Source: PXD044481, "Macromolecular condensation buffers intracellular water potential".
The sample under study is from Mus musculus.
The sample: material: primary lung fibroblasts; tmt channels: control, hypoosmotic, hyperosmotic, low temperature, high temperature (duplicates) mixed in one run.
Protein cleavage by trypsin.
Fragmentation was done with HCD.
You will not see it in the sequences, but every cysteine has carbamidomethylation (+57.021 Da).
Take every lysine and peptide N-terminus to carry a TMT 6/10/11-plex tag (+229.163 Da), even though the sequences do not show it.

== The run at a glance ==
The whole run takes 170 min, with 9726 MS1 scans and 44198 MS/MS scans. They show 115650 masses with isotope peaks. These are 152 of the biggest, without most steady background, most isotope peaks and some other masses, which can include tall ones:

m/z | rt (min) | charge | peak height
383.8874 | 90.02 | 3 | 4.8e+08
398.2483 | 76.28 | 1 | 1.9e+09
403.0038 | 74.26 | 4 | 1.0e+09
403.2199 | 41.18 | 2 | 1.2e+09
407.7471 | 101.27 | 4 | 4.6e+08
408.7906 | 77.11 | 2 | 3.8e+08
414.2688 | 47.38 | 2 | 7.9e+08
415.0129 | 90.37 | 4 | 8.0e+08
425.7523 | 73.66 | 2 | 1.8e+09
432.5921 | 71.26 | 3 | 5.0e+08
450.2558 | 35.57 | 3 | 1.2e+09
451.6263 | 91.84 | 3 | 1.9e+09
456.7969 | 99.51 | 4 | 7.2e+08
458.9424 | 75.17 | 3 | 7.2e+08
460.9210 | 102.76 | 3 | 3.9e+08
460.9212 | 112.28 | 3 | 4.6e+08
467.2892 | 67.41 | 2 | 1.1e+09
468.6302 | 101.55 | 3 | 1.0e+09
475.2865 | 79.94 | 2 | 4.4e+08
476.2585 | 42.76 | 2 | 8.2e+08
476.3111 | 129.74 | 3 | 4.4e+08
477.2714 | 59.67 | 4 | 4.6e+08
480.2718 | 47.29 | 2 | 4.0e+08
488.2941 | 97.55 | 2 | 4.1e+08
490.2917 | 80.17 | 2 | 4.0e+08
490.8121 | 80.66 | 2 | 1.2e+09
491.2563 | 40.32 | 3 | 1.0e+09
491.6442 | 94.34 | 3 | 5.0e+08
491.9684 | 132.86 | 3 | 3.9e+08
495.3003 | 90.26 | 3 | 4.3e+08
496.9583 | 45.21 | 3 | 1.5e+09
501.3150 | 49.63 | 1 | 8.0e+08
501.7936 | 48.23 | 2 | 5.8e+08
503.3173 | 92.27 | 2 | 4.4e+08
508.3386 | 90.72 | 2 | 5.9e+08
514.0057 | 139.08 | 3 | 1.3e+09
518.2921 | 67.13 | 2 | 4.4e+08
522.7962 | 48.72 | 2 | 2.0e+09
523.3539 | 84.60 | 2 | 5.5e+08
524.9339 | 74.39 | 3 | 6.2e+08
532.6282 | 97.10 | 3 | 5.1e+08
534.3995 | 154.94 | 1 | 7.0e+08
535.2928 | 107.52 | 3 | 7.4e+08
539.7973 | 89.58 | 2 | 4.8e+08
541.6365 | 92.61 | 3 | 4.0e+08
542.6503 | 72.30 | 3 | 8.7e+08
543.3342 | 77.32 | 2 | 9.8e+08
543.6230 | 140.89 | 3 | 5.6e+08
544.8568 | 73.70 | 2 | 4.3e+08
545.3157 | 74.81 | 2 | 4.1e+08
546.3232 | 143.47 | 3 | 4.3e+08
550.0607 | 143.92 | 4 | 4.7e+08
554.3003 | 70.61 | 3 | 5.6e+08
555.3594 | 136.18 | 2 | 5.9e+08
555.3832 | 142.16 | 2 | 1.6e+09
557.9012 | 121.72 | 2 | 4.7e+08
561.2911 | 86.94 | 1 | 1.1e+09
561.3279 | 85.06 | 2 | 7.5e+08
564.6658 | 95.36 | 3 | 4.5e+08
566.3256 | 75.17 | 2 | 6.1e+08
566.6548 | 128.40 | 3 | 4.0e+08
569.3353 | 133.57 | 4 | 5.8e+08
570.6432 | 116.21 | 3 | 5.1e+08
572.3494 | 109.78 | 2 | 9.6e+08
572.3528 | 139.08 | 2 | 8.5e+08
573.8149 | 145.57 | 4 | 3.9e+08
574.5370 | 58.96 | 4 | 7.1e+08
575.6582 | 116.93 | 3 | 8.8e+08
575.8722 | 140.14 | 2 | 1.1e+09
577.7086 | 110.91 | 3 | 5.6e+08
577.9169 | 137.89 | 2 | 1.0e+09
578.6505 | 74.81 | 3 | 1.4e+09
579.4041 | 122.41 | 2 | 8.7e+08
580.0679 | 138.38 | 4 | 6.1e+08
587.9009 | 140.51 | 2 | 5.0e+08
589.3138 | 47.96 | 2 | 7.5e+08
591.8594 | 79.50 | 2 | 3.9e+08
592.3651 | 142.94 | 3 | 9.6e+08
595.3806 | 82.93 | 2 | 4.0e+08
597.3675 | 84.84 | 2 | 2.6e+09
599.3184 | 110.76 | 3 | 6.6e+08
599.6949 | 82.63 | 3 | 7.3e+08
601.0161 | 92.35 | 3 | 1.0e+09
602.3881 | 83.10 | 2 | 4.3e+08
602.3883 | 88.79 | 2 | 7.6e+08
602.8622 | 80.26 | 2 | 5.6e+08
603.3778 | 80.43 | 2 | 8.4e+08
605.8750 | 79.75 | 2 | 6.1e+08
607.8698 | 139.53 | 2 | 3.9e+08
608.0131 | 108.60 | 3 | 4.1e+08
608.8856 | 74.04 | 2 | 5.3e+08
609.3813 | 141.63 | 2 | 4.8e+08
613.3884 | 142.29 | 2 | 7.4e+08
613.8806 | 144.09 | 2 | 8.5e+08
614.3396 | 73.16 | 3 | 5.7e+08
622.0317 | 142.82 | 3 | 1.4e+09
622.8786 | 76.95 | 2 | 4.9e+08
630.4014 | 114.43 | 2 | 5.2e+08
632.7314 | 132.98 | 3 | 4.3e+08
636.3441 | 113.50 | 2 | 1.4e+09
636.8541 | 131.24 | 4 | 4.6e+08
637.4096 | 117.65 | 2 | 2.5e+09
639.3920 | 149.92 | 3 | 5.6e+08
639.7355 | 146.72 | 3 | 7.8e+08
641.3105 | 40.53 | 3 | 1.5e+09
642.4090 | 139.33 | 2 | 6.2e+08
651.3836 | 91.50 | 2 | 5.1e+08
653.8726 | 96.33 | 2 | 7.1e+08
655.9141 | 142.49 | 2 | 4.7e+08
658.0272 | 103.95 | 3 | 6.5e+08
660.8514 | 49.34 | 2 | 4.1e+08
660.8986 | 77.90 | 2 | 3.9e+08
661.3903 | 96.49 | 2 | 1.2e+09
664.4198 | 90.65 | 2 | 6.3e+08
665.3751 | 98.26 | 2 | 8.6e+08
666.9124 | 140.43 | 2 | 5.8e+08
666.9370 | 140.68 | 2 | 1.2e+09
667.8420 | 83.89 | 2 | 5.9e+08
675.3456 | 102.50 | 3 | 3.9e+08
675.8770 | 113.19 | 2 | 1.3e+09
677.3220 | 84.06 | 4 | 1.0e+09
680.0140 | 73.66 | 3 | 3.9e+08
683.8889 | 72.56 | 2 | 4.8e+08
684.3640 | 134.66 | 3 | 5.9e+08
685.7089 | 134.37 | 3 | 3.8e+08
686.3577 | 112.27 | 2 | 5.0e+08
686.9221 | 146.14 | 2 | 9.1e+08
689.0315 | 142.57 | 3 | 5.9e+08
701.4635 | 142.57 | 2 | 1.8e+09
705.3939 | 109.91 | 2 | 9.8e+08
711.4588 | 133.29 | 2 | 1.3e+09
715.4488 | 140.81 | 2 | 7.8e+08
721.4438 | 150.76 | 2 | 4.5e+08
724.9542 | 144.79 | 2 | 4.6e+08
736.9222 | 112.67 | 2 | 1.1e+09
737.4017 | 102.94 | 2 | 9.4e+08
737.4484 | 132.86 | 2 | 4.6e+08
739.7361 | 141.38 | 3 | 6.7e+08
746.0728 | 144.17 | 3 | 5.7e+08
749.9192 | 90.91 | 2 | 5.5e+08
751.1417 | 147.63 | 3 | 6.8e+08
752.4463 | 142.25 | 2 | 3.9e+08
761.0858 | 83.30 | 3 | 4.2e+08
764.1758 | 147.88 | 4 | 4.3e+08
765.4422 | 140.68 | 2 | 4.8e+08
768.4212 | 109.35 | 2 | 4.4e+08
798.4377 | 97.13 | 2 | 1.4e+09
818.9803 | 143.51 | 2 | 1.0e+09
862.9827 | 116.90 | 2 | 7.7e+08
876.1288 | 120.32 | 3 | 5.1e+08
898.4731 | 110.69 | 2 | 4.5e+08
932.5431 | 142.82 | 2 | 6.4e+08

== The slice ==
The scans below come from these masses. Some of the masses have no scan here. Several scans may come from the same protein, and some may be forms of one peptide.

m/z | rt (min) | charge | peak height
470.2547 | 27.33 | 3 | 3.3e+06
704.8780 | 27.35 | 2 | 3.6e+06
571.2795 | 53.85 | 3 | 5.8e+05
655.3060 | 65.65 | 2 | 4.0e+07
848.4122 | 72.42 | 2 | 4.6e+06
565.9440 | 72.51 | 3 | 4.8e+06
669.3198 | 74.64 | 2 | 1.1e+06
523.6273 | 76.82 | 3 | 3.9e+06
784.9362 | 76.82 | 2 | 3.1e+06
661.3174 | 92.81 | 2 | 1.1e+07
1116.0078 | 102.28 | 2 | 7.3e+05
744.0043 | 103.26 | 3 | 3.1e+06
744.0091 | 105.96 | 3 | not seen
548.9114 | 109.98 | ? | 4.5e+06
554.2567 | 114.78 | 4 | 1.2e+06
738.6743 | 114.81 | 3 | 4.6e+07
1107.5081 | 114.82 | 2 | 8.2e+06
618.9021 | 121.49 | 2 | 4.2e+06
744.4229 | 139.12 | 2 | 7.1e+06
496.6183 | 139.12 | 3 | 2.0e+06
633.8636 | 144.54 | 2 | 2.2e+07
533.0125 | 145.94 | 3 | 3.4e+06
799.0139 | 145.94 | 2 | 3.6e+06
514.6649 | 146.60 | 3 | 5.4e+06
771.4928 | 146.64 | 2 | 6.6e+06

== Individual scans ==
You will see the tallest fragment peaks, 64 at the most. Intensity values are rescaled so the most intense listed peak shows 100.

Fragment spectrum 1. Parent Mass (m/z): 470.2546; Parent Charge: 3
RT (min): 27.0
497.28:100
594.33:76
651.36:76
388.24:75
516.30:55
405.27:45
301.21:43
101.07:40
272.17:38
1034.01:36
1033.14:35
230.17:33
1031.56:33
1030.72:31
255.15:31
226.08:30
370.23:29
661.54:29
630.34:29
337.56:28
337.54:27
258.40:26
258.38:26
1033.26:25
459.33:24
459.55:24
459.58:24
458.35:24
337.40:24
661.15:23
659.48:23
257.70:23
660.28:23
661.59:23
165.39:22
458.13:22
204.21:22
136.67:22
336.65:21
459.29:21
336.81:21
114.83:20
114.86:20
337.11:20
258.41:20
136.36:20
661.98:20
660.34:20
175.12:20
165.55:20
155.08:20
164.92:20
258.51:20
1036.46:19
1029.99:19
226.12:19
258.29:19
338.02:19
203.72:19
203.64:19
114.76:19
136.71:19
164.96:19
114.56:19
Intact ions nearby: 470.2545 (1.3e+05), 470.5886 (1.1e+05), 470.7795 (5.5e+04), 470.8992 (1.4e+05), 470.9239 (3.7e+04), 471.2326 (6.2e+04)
First choice: ASQNQGPPQPR
Certainty: near certain, 99%
What each peak is:
497.28 y4
594.33 y5
651.36 y6
388.24 b2
516.30 b3
301.21 b1
101.07 Q immonium
272.17 y2
230.17 whole tag
255.15 y2-NH3
370.23 b2-H2O
630.34 b4
175.12 y1

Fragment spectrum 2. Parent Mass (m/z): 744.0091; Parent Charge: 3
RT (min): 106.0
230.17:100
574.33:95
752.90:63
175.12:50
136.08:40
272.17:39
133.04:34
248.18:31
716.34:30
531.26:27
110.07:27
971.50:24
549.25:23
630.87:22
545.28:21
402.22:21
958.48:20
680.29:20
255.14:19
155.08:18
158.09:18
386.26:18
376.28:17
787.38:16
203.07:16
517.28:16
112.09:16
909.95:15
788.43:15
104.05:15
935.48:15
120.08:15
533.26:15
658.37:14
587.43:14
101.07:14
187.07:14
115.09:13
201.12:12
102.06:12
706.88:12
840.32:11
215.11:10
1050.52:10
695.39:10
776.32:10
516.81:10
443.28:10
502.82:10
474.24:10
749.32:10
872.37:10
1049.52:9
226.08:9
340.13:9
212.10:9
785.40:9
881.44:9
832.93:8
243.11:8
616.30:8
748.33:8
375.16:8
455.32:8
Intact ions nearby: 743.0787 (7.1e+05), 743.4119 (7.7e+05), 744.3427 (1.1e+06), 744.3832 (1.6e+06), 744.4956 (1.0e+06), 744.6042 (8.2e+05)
First choice: GDMM(+15.99)CVNQNGGYLCIPR
Certainty: toss-up, 60%
Not ruled out: GDM(+15.99)MCVNQNGGYLCIPR, toss-up, 40%
The fragments leave the site open.
What each peak is (top candidate):
230.17 whole tag
175.12 y1
136.08 Y immonium
272.17 y2
133.04 C(cam) immonium
545.28 y4
402.22 b2
680.29 b4
255.14 y2-NH3
158.09 y1-NH3
112.09 R-NH3 immonium
104.05 M immonium
935.48 y8
533.26 b3
658.37 y5
101.07 Q immonium
840.32 b5
1050.52 y9 isotope
776.32 b5-CH4SO
1049.52 y9
616.30 b4-CH4SO

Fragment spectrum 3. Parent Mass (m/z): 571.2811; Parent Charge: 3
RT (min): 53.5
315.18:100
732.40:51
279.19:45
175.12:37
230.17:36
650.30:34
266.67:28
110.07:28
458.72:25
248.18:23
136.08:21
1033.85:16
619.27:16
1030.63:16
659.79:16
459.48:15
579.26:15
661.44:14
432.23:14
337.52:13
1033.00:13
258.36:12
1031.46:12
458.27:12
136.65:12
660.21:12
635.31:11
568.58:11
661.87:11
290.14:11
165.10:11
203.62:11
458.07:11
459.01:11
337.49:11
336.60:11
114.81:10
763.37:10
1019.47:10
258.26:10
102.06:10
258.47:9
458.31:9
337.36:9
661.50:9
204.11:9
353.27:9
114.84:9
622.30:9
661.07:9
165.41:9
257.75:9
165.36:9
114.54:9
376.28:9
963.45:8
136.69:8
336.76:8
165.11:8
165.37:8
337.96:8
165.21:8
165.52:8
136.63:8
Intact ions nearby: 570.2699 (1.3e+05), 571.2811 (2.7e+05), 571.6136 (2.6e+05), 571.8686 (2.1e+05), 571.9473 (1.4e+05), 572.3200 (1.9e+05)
First choice: SDM(+15.99)AVEAGAPYAER
Certainty: very likely, 90%
What each peak is:
175.12 y1
230.17 whole tag
650.30 b4
136.08 Y immonium
579.26 b3
432.23 b2
635.31 y5
763.37 y7
102.06 E immonium
622.30 a4
963.45 y9

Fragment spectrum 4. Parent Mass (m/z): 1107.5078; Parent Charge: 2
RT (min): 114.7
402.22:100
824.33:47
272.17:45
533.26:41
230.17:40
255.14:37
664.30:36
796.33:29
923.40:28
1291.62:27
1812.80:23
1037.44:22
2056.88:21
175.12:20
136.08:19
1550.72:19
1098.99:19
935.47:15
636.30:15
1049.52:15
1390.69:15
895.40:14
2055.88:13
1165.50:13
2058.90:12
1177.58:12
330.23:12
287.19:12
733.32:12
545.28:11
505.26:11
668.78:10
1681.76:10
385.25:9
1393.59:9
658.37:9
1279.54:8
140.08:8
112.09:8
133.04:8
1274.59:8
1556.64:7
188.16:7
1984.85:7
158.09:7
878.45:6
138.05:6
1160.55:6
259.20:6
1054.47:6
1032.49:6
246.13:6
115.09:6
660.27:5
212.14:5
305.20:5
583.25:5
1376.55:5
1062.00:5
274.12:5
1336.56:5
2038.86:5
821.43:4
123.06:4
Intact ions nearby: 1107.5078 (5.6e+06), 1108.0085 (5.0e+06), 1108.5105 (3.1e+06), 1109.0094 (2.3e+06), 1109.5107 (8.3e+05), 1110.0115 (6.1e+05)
First choice: GDMMCVNQNGGYLCIPR
Certainty: near certain, 99%
What each peak is:
402.22 b2
824.33 b5
272.17 y2
533.26 b3
230.17 whole tag
255.14 y2-NH3
664.30 b4
796.33 a5
923.40 b6
1291.62 y11
1812.80 y15
1037.44 b7
175.12 y1
136.08 Y immonium
1550.72 y13
1098.99 prec-NH3++
935.47 y8
636.30 a4
1049.52 y9
1390.69 y12
895.40 a6
1165.50 b8
1177.58 y10
287.19 b1
545.28 y4
505.26 a3
1681.76 y14
385.25 y3
1393.59 b11
658.37 y5
1279.54 b9
112.09 R-NH3 immonium
133.04 C(cam) immonium
1274.59 y11-NH3
1556.64 b12
158.09 y1-NH3
878.45 y7
1160.55 y10-NH3
259.20 a1
1032.49 y9-NH3
246.13 int LC-CO
1376.55 b11-NH3
274.12 int LC
1336.56 b10
821.43 y6

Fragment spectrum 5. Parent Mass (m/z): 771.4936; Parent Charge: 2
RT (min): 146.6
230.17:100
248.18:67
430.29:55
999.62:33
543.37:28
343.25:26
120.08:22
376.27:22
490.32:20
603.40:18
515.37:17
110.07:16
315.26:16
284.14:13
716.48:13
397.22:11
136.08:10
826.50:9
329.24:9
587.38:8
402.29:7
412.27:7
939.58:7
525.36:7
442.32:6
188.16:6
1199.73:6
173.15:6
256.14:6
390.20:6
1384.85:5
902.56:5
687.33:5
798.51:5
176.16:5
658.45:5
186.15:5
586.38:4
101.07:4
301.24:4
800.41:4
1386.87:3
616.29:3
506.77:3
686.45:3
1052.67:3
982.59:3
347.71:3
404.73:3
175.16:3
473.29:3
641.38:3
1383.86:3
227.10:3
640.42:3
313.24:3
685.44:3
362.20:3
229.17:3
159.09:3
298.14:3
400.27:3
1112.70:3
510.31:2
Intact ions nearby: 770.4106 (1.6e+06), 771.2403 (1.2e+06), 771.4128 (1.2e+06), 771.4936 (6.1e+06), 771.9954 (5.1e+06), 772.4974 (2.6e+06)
First choice: LSLPWLLNK
Certainty: near certain, 99%
What each peak is:
230.17 whole tag
430.29 b2
999.62 y6
543.37 b3
343.25 b1
376.27 y1
490.32 y2
603.40 y3
515.37 a3
315.26 a1
284.14 int PW
716.48 y4
397.22 int LPW
826.50 b5
402.29 a2
412.27 b2-H2O
939.58 b6
525.36 b3-H2O
1199.73 y8
256.14 int PW-CO
902.56 y5
798.51 a5
586.38 y3-NH3
1052.67 b7
982.59 y6-NH3
473.29 y2-NH3
640.42 b4
159.09 W immonium
1112.70 y7
510.31 int LPWL

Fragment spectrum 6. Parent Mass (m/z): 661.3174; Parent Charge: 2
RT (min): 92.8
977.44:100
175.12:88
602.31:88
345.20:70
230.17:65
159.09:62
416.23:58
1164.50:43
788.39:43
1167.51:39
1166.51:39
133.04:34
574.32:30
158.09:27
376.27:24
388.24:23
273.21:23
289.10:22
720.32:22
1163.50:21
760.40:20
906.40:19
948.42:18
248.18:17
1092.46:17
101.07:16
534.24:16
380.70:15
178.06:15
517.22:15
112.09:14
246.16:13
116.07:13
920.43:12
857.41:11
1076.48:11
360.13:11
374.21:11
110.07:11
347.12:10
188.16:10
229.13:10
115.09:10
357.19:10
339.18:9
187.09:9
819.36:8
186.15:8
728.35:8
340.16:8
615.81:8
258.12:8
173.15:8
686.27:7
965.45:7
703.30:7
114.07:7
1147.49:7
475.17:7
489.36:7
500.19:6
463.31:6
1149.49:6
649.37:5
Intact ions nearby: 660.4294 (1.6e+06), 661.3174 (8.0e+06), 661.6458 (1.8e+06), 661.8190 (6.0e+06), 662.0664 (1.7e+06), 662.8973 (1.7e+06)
First choice: DAWWCQAR
Certainty: near certain, 99%
What each peak is:
977.44 y7
175.12 y1
602.31 b3
345.20 b1
230.17 whole tag
159.09 W immonium
416.23 b2
788.39 b4
133.04 C(cam) immonium
574.32 a3
158.09 y1-NH3
388.24 a2
289.10 int CQ
720.32 y5
760.40 a4
906.40 y6
948.42 b5
101.07 Q immonium
534.24 y4
517.22 y4-NH3
112.09 R-NH3 immonium
246.16 y2
920.43 a5
1076.48 b6
360.13 int CQA
374.21 y3
347.12 int WC
229.13 y2-NH3
357.19 y3-NH3
258.12 int AW
703.30 y5-NH3
475.17 int WCQ

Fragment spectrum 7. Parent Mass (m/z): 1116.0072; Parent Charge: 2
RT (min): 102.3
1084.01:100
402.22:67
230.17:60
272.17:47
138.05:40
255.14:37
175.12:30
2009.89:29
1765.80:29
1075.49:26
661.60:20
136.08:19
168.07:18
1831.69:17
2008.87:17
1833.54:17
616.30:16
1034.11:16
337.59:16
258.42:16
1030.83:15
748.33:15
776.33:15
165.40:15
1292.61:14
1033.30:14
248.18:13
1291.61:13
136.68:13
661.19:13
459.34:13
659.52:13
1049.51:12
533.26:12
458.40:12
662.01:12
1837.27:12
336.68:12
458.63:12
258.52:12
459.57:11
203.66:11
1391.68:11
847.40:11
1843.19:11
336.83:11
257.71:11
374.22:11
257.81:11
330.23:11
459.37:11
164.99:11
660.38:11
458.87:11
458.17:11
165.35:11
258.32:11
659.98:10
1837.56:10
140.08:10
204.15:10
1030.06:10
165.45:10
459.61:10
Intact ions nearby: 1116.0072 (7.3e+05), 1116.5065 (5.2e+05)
First choice: GDMM(+15.99)CVNQNGGYLCIPR picked at isotope +1
Certainty: very likely, 85%
What each peak is:
402.22 b2
230.17 whole tag
272.17 y2
255.14 y2-NH3
175.12 y1
136.08 Y immonium
616.30 b4-CH4SO
776.33 b5-CH4SO
1292.61 y11 isotope
1291.61 y11
1049.51 y9
533.26 b3
374.22 a2

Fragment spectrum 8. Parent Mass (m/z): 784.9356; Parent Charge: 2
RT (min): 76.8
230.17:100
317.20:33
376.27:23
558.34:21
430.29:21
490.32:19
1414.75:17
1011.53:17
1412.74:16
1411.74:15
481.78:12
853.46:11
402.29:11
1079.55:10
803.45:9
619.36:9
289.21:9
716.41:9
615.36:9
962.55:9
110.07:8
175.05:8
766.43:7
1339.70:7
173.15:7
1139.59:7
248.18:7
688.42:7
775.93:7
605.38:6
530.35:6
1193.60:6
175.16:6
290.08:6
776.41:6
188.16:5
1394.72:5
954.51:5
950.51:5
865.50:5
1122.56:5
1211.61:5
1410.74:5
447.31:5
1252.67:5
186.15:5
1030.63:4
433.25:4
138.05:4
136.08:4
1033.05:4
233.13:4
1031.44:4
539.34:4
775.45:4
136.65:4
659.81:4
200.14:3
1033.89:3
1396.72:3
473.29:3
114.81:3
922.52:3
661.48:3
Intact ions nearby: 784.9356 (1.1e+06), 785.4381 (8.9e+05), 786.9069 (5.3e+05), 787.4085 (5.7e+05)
First choice: SLQGTSFENK
Certainty: near certain, 99%
What each peak is:
230.17 whole tag
317.20 b1
376.27 y1
558.34 b3
430.29 b2
490.32 y2
1011.53 y7
853.46 y5
402.29 a2
1079.55 b8
803.45 b6
619.36 y3
289.21 a1
716.41 b5
615.36 b4
766.43 y4
1139.59 y8
688.42 a5
775.93 prec-H2O++
530.35 a3
1193.60 b9
954.51 y6
950.51 b7
1122.56 y8-NH3
1252.67 y9
775.45 a6
473.29 y2-NH3
922.52 a7

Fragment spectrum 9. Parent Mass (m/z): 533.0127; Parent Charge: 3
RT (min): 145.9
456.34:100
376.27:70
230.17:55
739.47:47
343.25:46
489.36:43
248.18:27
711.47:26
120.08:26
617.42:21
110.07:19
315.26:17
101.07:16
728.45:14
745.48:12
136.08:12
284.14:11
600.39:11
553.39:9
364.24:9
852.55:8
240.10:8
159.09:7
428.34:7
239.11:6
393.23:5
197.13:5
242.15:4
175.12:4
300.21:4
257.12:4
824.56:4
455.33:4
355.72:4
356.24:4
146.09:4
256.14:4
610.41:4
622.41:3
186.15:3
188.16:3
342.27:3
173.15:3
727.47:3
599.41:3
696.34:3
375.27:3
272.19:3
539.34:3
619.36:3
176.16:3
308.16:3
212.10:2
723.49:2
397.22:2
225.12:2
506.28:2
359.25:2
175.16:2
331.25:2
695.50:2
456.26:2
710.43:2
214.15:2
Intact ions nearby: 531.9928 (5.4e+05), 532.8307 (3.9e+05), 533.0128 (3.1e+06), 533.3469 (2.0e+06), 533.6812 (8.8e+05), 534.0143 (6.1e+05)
First choice: IIPWIQQLK
Certainty: near certain, 99%
What each peak is:
456.34 b2
376.27 y1
230.17 whole tag
739.47 b4
343.25 b1
489.36 y2
711.47 a4
617.42 y3
315.26 a1
101.07 Q immonium
728.45 y4-NH3
745.48 y4
284.14 int PW
600.39 y3-NH3
553.39 b3
852.55 b5
159.09 W immonium
428.34 a2
242.15 int IQ
257.12 int QQ
824.56 a5
256.14 int PW-CO
727.47 y4-H2O
599.41 y3-H2O
397.22 int IPW
359.25 y1-NH3
214.15 int IQ-CO

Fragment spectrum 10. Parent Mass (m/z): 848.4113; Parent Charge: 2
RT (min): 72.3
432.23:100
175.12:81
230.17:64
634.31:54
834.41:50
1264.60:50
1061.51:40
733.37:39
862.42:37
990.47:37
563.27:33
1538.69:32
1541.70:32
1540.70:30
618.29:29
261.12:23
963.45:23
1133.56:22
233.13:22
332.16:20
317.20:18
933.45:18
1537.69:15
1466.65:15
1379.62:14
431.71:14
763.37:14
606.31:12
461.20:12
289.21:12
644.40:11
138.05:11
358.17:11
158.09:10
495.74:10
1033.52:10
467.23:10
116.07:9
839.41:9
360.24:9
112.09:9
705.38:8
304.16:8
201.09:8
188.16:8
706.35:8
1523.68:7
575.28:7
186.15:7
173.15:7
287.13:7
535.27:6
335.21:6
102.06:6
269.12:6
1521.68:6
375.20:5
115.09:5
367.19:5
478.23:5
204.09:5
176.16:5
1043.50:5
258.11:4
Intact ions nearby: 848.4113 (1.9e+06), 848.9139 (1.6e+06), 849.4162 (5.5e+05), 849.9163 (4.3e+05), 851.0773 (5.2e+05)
Against scan 3, the neutral mass is about 16.01 Da lighter. Recurring here: scan 3's b2, y1, y7 and y9.
First choice: SDMAVEAGAPYAER
Certainty: near certain, 99%
What each peak is:
432.23 b2
175.12 y1
230.17 whole tag
634.31 b4
834.41 y8
1264.60 y12
1061.51 b9
733.37 b5
862.42 b6
990.47 b8
563.27 b3
618.29 y5-NH3
261.12 int PY
963.45 y9
1133.56 y11
233.13 int PY-CO
332.16 int APY
317.20 b1
933.45 b7
1379.62 y13
763.37 y7
606.31 a4
461.20 int PYAE
289.21 a1
358.17 y3-NH3
158.09 y1-NH3
1033.52 a9
839.41 prec-H2O++
112.09 R-NH3 immonium
705.38 a5
304.16 y2
201.09 int EA
706.35 y6
287.13 y2-NH3
535.27 a3
102.06 E immonium
375.20 y3
1043.50 b9-H2O
258.11 int EAG

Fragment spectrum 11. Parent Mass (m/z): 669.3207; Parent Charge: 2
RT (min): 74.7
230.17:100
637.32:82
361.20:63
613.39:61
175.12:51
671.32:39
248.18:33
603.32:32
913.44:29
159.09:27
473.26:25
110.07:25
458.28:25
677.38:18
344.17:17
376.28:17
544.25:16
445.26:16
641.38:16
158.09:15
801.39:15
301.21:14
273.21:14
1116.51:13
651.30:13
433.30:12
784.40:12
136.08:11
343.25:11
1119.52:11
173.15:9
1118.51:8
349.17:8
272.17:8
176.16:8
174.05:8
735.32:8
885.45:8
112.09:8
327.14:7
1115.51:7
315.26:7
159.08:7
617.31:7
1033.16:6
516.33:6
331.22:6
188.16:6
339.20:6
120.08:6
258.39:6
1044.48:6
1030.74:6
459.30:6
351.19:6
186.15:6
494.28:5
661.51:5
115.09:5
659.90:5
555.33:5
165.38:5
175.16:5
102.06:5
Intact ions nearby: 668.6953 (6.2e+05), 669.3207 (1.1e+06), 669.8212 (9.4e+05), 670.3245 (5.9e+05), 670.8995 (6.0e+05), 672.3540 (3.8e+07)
First choice: AGDM(+15.99)DLEWR
Certainty: near certain, 99%
What each peak is:
230.17 whole tag
637.32 prec-CH4SO++
361.20 y2
175.12 y1
671.32 b5-CH4SO
603.32 y4
913.44 b7-CH4SO
159.09 W immonium
473.26 b3
344.17 y2-NH3
445.26 a3
158.09 y1-NH3
801.39 y6-CH4SO
301.21 b1
273.21 a1
784.40 b6-CH4SO
735.32 b5
112.09 R-NH3 immonium
102.06 E immonium

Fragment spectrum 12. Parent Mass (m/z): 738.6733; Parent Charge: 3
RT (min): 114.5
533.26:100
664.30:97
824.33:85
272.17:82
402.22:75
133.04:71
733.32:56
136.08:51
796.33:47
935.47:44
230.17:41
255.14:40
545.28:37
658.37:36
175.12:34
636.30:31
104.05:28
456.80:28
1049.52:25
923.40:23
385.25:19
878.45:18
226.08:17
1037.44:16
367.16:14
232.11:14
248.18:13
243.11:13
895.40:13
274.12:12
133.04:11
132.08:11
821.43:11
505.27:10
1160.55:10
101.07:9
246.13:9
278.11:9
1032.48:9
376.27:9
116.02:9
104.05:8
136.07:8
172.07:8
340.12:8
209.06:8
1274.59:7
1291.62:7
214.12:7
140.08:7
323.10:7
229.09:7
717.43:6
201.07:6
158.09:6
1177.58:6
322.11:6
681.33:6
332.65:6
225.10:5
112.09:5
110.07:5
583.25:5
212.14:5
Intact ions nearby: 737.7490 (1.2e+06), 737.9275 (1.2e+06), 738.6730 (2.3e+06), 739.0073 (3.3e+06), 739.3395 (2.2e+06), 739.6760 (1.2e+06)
The same neutral mass as scan 4, in a different charge state and at about the same time. The peaks in common include scan 4's y4, y5, y6, y7, y8, y9, y10 and y11.
First choice: GDMMCVNQNGGYLCIPR
Certainty: near certain, 99%
What each peak is:
533.26 b3
664.30 b4
824.33 b5
272.17 y2
402.22 b2
133.04 C(cam) immonium
136.08 Y immonium
796.33 a5
935.47 y8
230.17 whole tag
255.14 y2-NH3
545.28 y4
658.37 y5
175.12 y1
636.30 a4
104.05 M immonium
1049.52 y9
923.40 b6
385.25 y3
878.45 y7
1037.44 b7
243.11 int NQ
895.40 a6
274.12 int LC
821.43 y6
505.27 a3
1160.55 y10-NH3
246.13 int LC-CO
278.11 int GGY
1032.48 y9-NH3
172.07 int NG
1274.59 y11-NH3
1291.62 y11
214.12 int VN
229.09 int NGG
158.09 y1-NH3
1177.58 y10
112.09 R-NH3 immonium

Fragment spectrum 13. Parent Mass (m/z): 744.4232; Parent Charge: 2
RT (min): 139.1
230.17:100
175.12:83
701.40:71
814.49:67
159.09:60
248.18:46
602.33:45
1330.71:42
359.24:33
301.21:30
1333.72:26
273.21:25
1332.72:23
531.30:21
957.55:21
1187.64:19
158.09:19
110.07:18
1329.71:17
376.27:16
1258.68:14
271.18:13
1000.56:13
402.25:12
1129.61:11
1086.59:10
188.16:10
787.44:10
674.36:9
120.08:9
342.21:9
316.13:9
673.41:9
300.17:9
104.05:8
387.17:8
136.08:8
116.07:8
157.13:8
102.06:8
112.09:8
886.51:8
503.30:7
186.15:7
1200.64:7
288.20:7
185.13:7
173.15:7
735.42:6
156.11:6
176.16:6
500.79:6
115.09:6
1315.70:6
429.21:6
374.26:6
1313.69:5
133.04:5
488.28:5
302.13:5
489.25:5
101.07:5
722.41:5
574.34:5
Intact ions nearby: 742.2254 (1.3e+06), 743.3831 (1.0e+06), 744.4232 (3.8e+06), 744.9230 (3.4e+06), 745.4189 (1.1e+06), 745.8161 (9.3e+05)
First choice: ATEAVLWEALR
Certainty: near certain, 99%
What each peak is:
230.17 whole tag
175.12 y1
701.40 b5
814.49 b6
159.09 W immonium
602.33 b4
359.24 y3
301.21 b1
273.21 a1
531.30 b3
957.55 y8
1187.64 y10
158.09 y1-NH3
271.18 y2-NH3
1000.56 b7
402.25 b2
1129.61 b8
1086.59 y9
787.44 y6
674.36 y5
342.21 y3-NH3
316.13 int WE
673.41 a5
300.17 int LW
387.17 int WEA
157.13 int AL-CO
102.06 E immonium
112.09 R-NH3 immonium
886.51 y7
503.30 a3
1200.64 b9
288.20 y2
185.13 int AL
735.42 prec-H2O++
429.21 int LWE
374.26 a2
488.28 y4
302.13 int TEA
574.34 a4

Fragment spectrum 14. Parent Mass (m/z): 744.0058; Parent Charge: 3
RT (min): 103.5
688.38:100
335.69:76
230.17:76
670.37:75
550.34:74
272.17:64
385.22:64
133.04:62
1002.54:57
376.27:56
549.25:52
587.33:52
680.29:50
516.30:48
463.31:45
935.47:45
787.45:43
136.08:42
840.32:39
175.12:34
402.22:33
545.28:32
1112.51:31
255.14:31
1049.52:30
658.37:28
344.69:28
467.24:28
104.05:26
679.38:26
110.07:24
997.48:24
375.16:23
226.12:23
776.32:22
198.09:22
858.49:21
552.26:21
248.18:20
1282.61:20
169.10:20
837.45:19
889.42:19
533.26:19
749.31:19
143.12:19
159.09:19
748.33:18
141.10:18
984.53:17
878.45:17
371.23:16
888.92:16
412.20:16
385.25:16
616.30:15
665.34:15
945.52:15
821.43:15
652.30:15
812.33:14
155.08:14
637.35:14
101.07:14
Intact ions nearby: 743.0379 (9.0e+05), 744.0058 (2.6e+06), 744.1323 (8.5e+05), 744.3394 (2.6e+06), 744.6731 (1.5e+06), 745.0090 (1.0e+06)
Against scan 4, the neutral mass is about 15.99 Da heavier. Shared peaks include that scan's y2, y3, y4, y5, y6, y7, y8 and y9. Moved by the same mass: that scan's b3 to 549.25, b4 to 680.29, b5 to 840.32.
First choice: GDM(+15.99)MCVNQNGGYLCIPR
Certainty: likely, 80%
Not ruled out: GDMM(+15.99)CVNQNGGYLCIPR, long shot, 20%
The fragments leave the site open.
What each peak is (top candidate):
230.17 whole tag
272.17 y2
133.04 C(cam) immonium
549.25 b3
680.29 b4
935.47 y8
136.08 Y immonium
840.32 b5
175.12 y1
402.22 b2
545.28 y4
255.14 y2-NH3
1049.52 y9
658.37 y5
104.05 M immonium
776.32 b5-CH4SO
878.45 y7
385.25 y3
616.30 b4-CH4SO
821.43 y6
652.30 a4
812.33 a5
101.07 Q immonium

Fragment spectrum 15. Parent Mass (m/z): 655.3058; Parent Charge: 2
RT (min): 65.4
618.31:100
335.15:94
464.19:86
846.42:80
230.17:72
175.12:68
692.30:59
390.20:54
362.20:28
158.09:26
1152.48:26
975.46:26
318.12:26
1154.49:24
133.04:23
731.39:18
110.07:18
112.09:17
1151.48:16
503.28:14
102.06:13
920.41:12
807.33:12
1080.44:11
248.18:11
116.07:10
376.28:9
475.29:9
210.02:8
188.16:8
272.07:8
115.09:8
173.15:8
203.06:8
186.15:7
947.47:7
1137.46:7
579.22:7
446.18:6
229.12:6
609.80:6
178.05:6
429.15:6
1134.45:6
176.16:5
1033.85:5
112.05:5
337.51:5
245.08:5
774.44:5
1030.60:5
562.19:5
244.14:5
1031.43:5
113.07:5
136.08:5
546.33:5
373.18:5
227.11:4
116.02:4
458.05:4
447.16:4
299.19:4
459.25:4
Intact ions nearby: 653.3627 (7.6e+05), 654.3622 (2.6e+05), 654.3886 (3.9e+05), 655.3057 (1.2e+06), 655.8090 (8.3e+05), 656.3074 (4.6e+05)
First choice: CIDIDECR
Certainty: toss-up, 50%
Not ruled out: CLDIDECR, toss-up, 50%
Mass alone cannot separate the I and L versions.
What each peak is (top candidate):
618.31 b3
335.15 y2
464.19 y3
846.42 b5
230.17 whole tag
175.12 y1
692.30 y5
390.20 b1
362.20 a1
158.09 y1-NH3
975.46 b6
318.12 y2-NH3
133.04 C(cam) immonium
731.39 b4
112.09 R-NH3 immonium
503.28 b2
102.06 E immonium
920.41 y7
807.33 y6
475.29 a2
947.47 a6
579.22 y4
446.18 y3-H2O
229.12 int ID
245.08 int DE
562.19 y4-NH3
447.16 y3-NH3

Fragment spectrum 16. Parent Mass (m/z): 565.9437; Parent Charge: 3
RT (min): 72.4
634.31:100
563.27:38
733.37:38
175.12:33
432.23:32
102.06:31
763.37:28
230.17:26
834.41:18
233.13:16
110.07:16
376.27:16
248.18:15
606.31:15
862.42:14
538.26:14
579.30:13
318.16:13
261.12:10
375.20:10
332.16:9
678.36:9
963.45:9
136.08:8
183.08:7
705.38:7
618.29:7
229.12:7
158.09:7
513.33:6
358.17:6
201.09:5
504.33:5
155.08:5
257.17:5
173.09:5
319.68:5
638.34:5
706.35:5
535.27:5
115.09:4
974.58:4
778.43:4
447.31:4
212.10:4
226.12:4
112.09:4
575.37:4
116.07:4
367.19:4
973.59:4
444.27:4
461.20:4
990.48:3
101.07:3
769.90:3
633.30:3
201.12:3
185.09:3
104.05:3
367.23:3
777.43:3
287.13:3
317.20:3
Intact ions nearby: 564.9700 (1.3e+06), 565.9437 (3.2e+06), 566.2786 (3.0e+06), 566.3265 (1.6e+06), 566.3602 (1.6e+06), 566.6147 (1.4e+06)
Same neutral mass as scan 10, in a different charge state and at about the same time. Recurring here: that scan's b6, b8, y1, y3, y6, y7, y8 and y9.
First choice: SDMAVEAGAPYAER
Certainty: near certain, 99%
What each peak is:
634.31 b4
563.27 b3
733.37 b5
175.12 y1
432.23 b2
102.06 E immonium
763.37 y7
230.17 whole tag
834.41 y8
606.31 a4
862.42 b6
538.26 y4
318.16 y5++
261.12 y4-NH3++
375.20 y3
332.16 int APY
963.45 y9
136.08 Y immonium
183.08 int EA-H2O
705.38 a5
618.29 y5-NH3
229.12 int VE
158.09 y1-NH3
358.17 y3-NH3
201.09 int EA
173.09 int EA-CO
706.35 y6
535.27 a3
226.12 int GAP
112.09 R-NH3 immonium
461.20 int PYAE
990.48 b8
201.12 int VE-CO
104.05 M immonium
287.13 y2-NH3
317.20 b1

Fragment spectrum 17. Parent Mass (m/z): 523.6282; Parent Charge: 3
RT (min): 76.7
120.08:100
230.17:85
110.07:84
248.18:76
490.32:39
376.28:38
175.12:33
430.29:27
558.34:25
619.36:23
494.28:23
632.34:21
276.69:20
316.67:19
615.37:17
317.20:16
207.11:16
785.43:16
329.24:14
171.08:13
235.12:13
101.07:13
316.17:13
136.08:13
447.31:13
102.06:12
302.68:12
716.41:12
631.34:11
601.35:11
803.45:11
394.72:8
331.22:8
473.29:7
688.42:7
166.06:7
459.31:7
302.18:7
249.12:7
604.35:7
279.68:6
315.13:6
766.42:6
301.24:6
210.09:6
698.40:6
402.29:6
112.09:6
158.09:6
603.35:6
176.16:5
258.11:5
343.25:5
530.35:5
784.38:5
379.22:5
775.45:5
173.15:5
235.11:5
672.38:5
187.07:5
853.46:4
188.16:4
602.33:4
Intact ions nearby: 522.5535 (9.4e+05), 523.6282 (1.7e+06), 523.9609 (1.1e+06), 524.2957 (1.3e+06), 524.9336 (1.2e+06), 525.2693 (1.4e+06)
The same neutral mass as scan 8, in a different charge state and at about the same time. Shared peaks include that scan's b4, b5, b6, y1, y2, y3, y4 and y5.
First choice: SLQGTSFENK
Certainty: near certain, 99%
What each peak is:
120.08 F immonium
230.17 whole tag
490.32 y2
376.28 y1
430.29 b2
558.34 b3
619.36 y3
615.37 b4
317.20 b1
785.43 b6-H2O
101.07 Q immonium
102.06 E immonium
716.41 b5
601.35 y3-H2O
803.45 b6
473.29 y2-NH3
688.42 a5
766.42 y4
698.40 b5-H2O
402.29 a2
530.35 a3
775.45 a6
853.46 y5
602.33 y3-NH3

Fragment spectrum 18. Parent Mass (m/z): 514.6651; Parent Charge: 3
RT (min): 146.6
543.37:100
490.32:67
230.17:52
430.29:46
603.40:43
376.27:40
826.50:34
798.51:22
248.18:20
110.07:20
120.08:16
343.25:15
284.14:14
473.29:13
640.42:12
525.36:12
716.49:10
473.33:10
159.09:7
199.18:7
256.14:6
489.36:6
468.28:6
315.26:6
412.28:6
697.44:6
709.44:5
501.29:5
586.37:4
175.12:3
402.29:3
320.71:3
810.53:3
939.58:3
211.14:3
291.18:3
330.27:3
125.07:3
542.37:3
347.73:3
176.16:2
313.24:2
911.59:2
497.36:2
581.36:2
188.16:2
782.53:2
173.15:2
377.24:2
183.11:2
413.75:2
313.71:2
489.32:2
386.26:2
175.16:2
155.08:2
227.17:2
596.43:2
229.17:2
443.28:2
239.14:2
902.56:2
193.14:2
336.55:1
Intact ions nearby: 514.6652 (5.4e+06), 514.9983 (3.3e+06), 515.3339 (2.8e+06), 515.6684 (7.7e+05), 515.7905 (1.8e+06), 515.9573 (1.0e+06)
The same neutral mass as scan 5, in a different charge state and at about the same time. The peaks in common include scan 5's b4, b5, b6, y1, y2, y3, y4 and y5.
First choice: LSLPWLLNK
Certainty: near certain, 99%
What each peak is:
543.37 b3
490.32 y2
230.17 whole tag
430.29 b2
603.40 y3
376.27 y1
826.50 b5
798.51 a5
343.25 b1
284.14 int PW
473.29 y2-NH3
640.42 b4
525.36 b3-H2O
716.49 y4
159.09 W immonium
199.18 int LL-CO
256.14 int PW-CO
315.26 a1
412.28 b2-H2O
586.37 y3-NH3
402.29 a2
939.58 b6
211.14 int LP
911.59 a6
227.17 int LL
902.56 y5

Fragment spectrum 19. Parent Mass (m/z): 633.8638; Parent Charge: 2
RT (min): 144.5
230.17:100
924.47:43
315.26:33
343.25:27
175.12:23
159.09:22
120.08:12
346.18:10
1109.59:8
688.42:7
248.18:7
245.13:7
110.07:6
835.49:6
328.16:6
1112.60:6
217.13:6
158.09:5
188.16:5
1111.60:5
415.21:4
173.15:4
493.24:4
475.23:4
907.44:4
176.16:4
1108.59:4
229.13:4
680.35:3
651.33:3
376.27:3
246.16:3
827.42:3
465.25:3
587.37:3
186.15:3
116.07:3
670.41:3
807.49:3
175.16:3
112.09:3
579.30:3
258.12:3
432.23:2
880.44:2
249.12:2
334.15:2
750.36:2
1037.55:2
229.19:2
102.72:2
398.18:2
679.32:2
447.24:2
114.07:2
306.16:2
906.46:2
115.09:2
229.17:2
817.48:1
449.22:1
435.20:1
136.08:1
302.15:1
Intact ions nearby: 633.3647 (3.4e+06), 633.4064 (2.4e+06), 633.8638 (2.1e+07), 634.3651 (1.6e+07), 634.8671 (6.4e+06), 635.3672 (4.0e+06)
First choice: IPFTFWAR
Certainty: near certain, 99%
What each peak is:
230.17 whole tag
924.47 y7
315.26 a1
343.25 b1
175.12 y1
159.09 W immonium
120.08 F immonium
346.18 int PFT
688.42 b4
245.13 int PF
835.49 b5
328.16 int PFT-H2O
217.13 int PF-CO
158.09 y1-NH3
415.21 y3-NH3
493.24 int PFTF
907.44 y7-NH3
229.13 y2-NH3
680.35 y5
246.16 y2
827.42 y6
587.37 b3
670.41 b4-H2O
807.49 a5
112.09 R-NH3 immonium
579.30 y4
258.12 int WA
432.23 y3
249.12 int FT
334.15 int FW
750.36 int PFTFWA
679.32 int PFTFW
306.16 int FW-CO
906.46 y7-H2O
817.48 b5-H2O
435.20 int TFW

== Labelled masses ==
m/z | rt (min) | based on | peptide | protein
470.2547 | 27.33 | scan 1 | ASQNQGPPQPR | Maged1
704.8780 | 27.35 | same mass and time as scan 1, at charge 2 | ASQNQGPPQPR | Maged1
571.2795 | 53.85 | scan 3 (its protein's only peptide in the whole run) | SDM(+15.99)AVEAGAPYAER | Igsf8 (rests on one peptide)
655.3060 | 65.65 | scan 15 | CIDIDECR (I or L uncertain) | Fbln5 (or a close relative)
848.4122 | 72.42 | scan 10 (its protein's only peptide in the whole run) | SDMAVEAGAPYAER | Igsf8 (rests on one peptide)
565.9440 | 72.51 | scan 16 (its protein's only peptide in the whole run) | SDMAVEAGAPYAER | Igsf8 (rests on one peptide)
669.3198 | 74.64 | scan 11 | AGDM(+15.99)DLEWR | Plxna1
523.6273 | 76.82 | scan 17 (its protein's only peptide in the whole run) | SLQGTSFENK | Ptprk (rests on one peptide)
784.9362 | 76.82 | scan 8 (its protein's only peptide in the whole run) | SLQGTSFENK | Ptprk (rests on one peptide)
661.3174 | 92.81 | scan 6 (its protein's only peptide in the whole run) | DAWWCQAR | Dok1 (rests on one peptide)
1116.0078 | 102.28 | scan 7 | GDMM(+15.99)CVNQNGGYLCIPR picked at isotope +1 | Fbln5
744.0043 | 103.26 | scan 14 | GDM(+15.99)MCVNQNGGYLCIPR (site uncertain) | Fbln5
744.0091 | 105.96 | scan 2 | GDMM(+15.99)CVNQNGGYLCIPR (site uncertain) | Fbln5
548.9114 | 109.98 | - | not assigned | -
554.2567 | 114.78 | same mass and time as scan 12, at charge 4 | GDMMCVNQNGGYLCIPR | Fbln5
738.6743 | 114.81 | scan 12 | GDMMCVNQNGGYLCIPR | Fbln5
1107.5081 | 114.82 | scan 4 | GDMMCVNQNGGYLCIPR | Fbln5
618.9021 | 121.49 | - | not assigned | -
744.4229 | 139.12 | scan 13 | ATEAVLWEALR | Maged1
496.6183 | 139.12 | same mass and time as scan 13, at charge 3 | ATEAVLWEALR | Maged1
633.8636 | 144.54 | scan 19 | IPFTFWAR | Maged1
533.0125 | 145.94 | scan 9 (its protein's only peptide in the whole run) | IIPWIQQLK | Med14 (rests on one peptide)
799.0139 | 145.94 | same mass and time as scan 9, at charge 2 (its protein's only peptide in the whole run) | IIPWIQQLK | Med14 (rests on one peptide)
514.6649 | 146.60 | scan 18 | LSLPWLLNK | Plxna1
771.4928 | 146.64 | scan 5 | LSLPWLLNK | Plxna1

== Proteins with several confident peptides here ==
- Scans 1, 13 and 19: 3 peptides of Melanoma-associated antigen D1 (Maged1, Q9QYH6). These scans cover residues 453-463, 574-584 and 727-734 of its 775 residues.
- Scans 2, 4, 7, 12, 14 and 15: 2 peptides of Fibulin-5 (Fbln5, Q9WVH9). These scans cover residues 40-47 and 55-71 of its 448 residues. 1 of the peptides could also come from a close relative.
- Scans 5, 11 and 18: 2 peptides of Plexin-A1 (Plxna1, P70206). These scans cover residues 381-389 and 1549-1557 of its 1894 residues.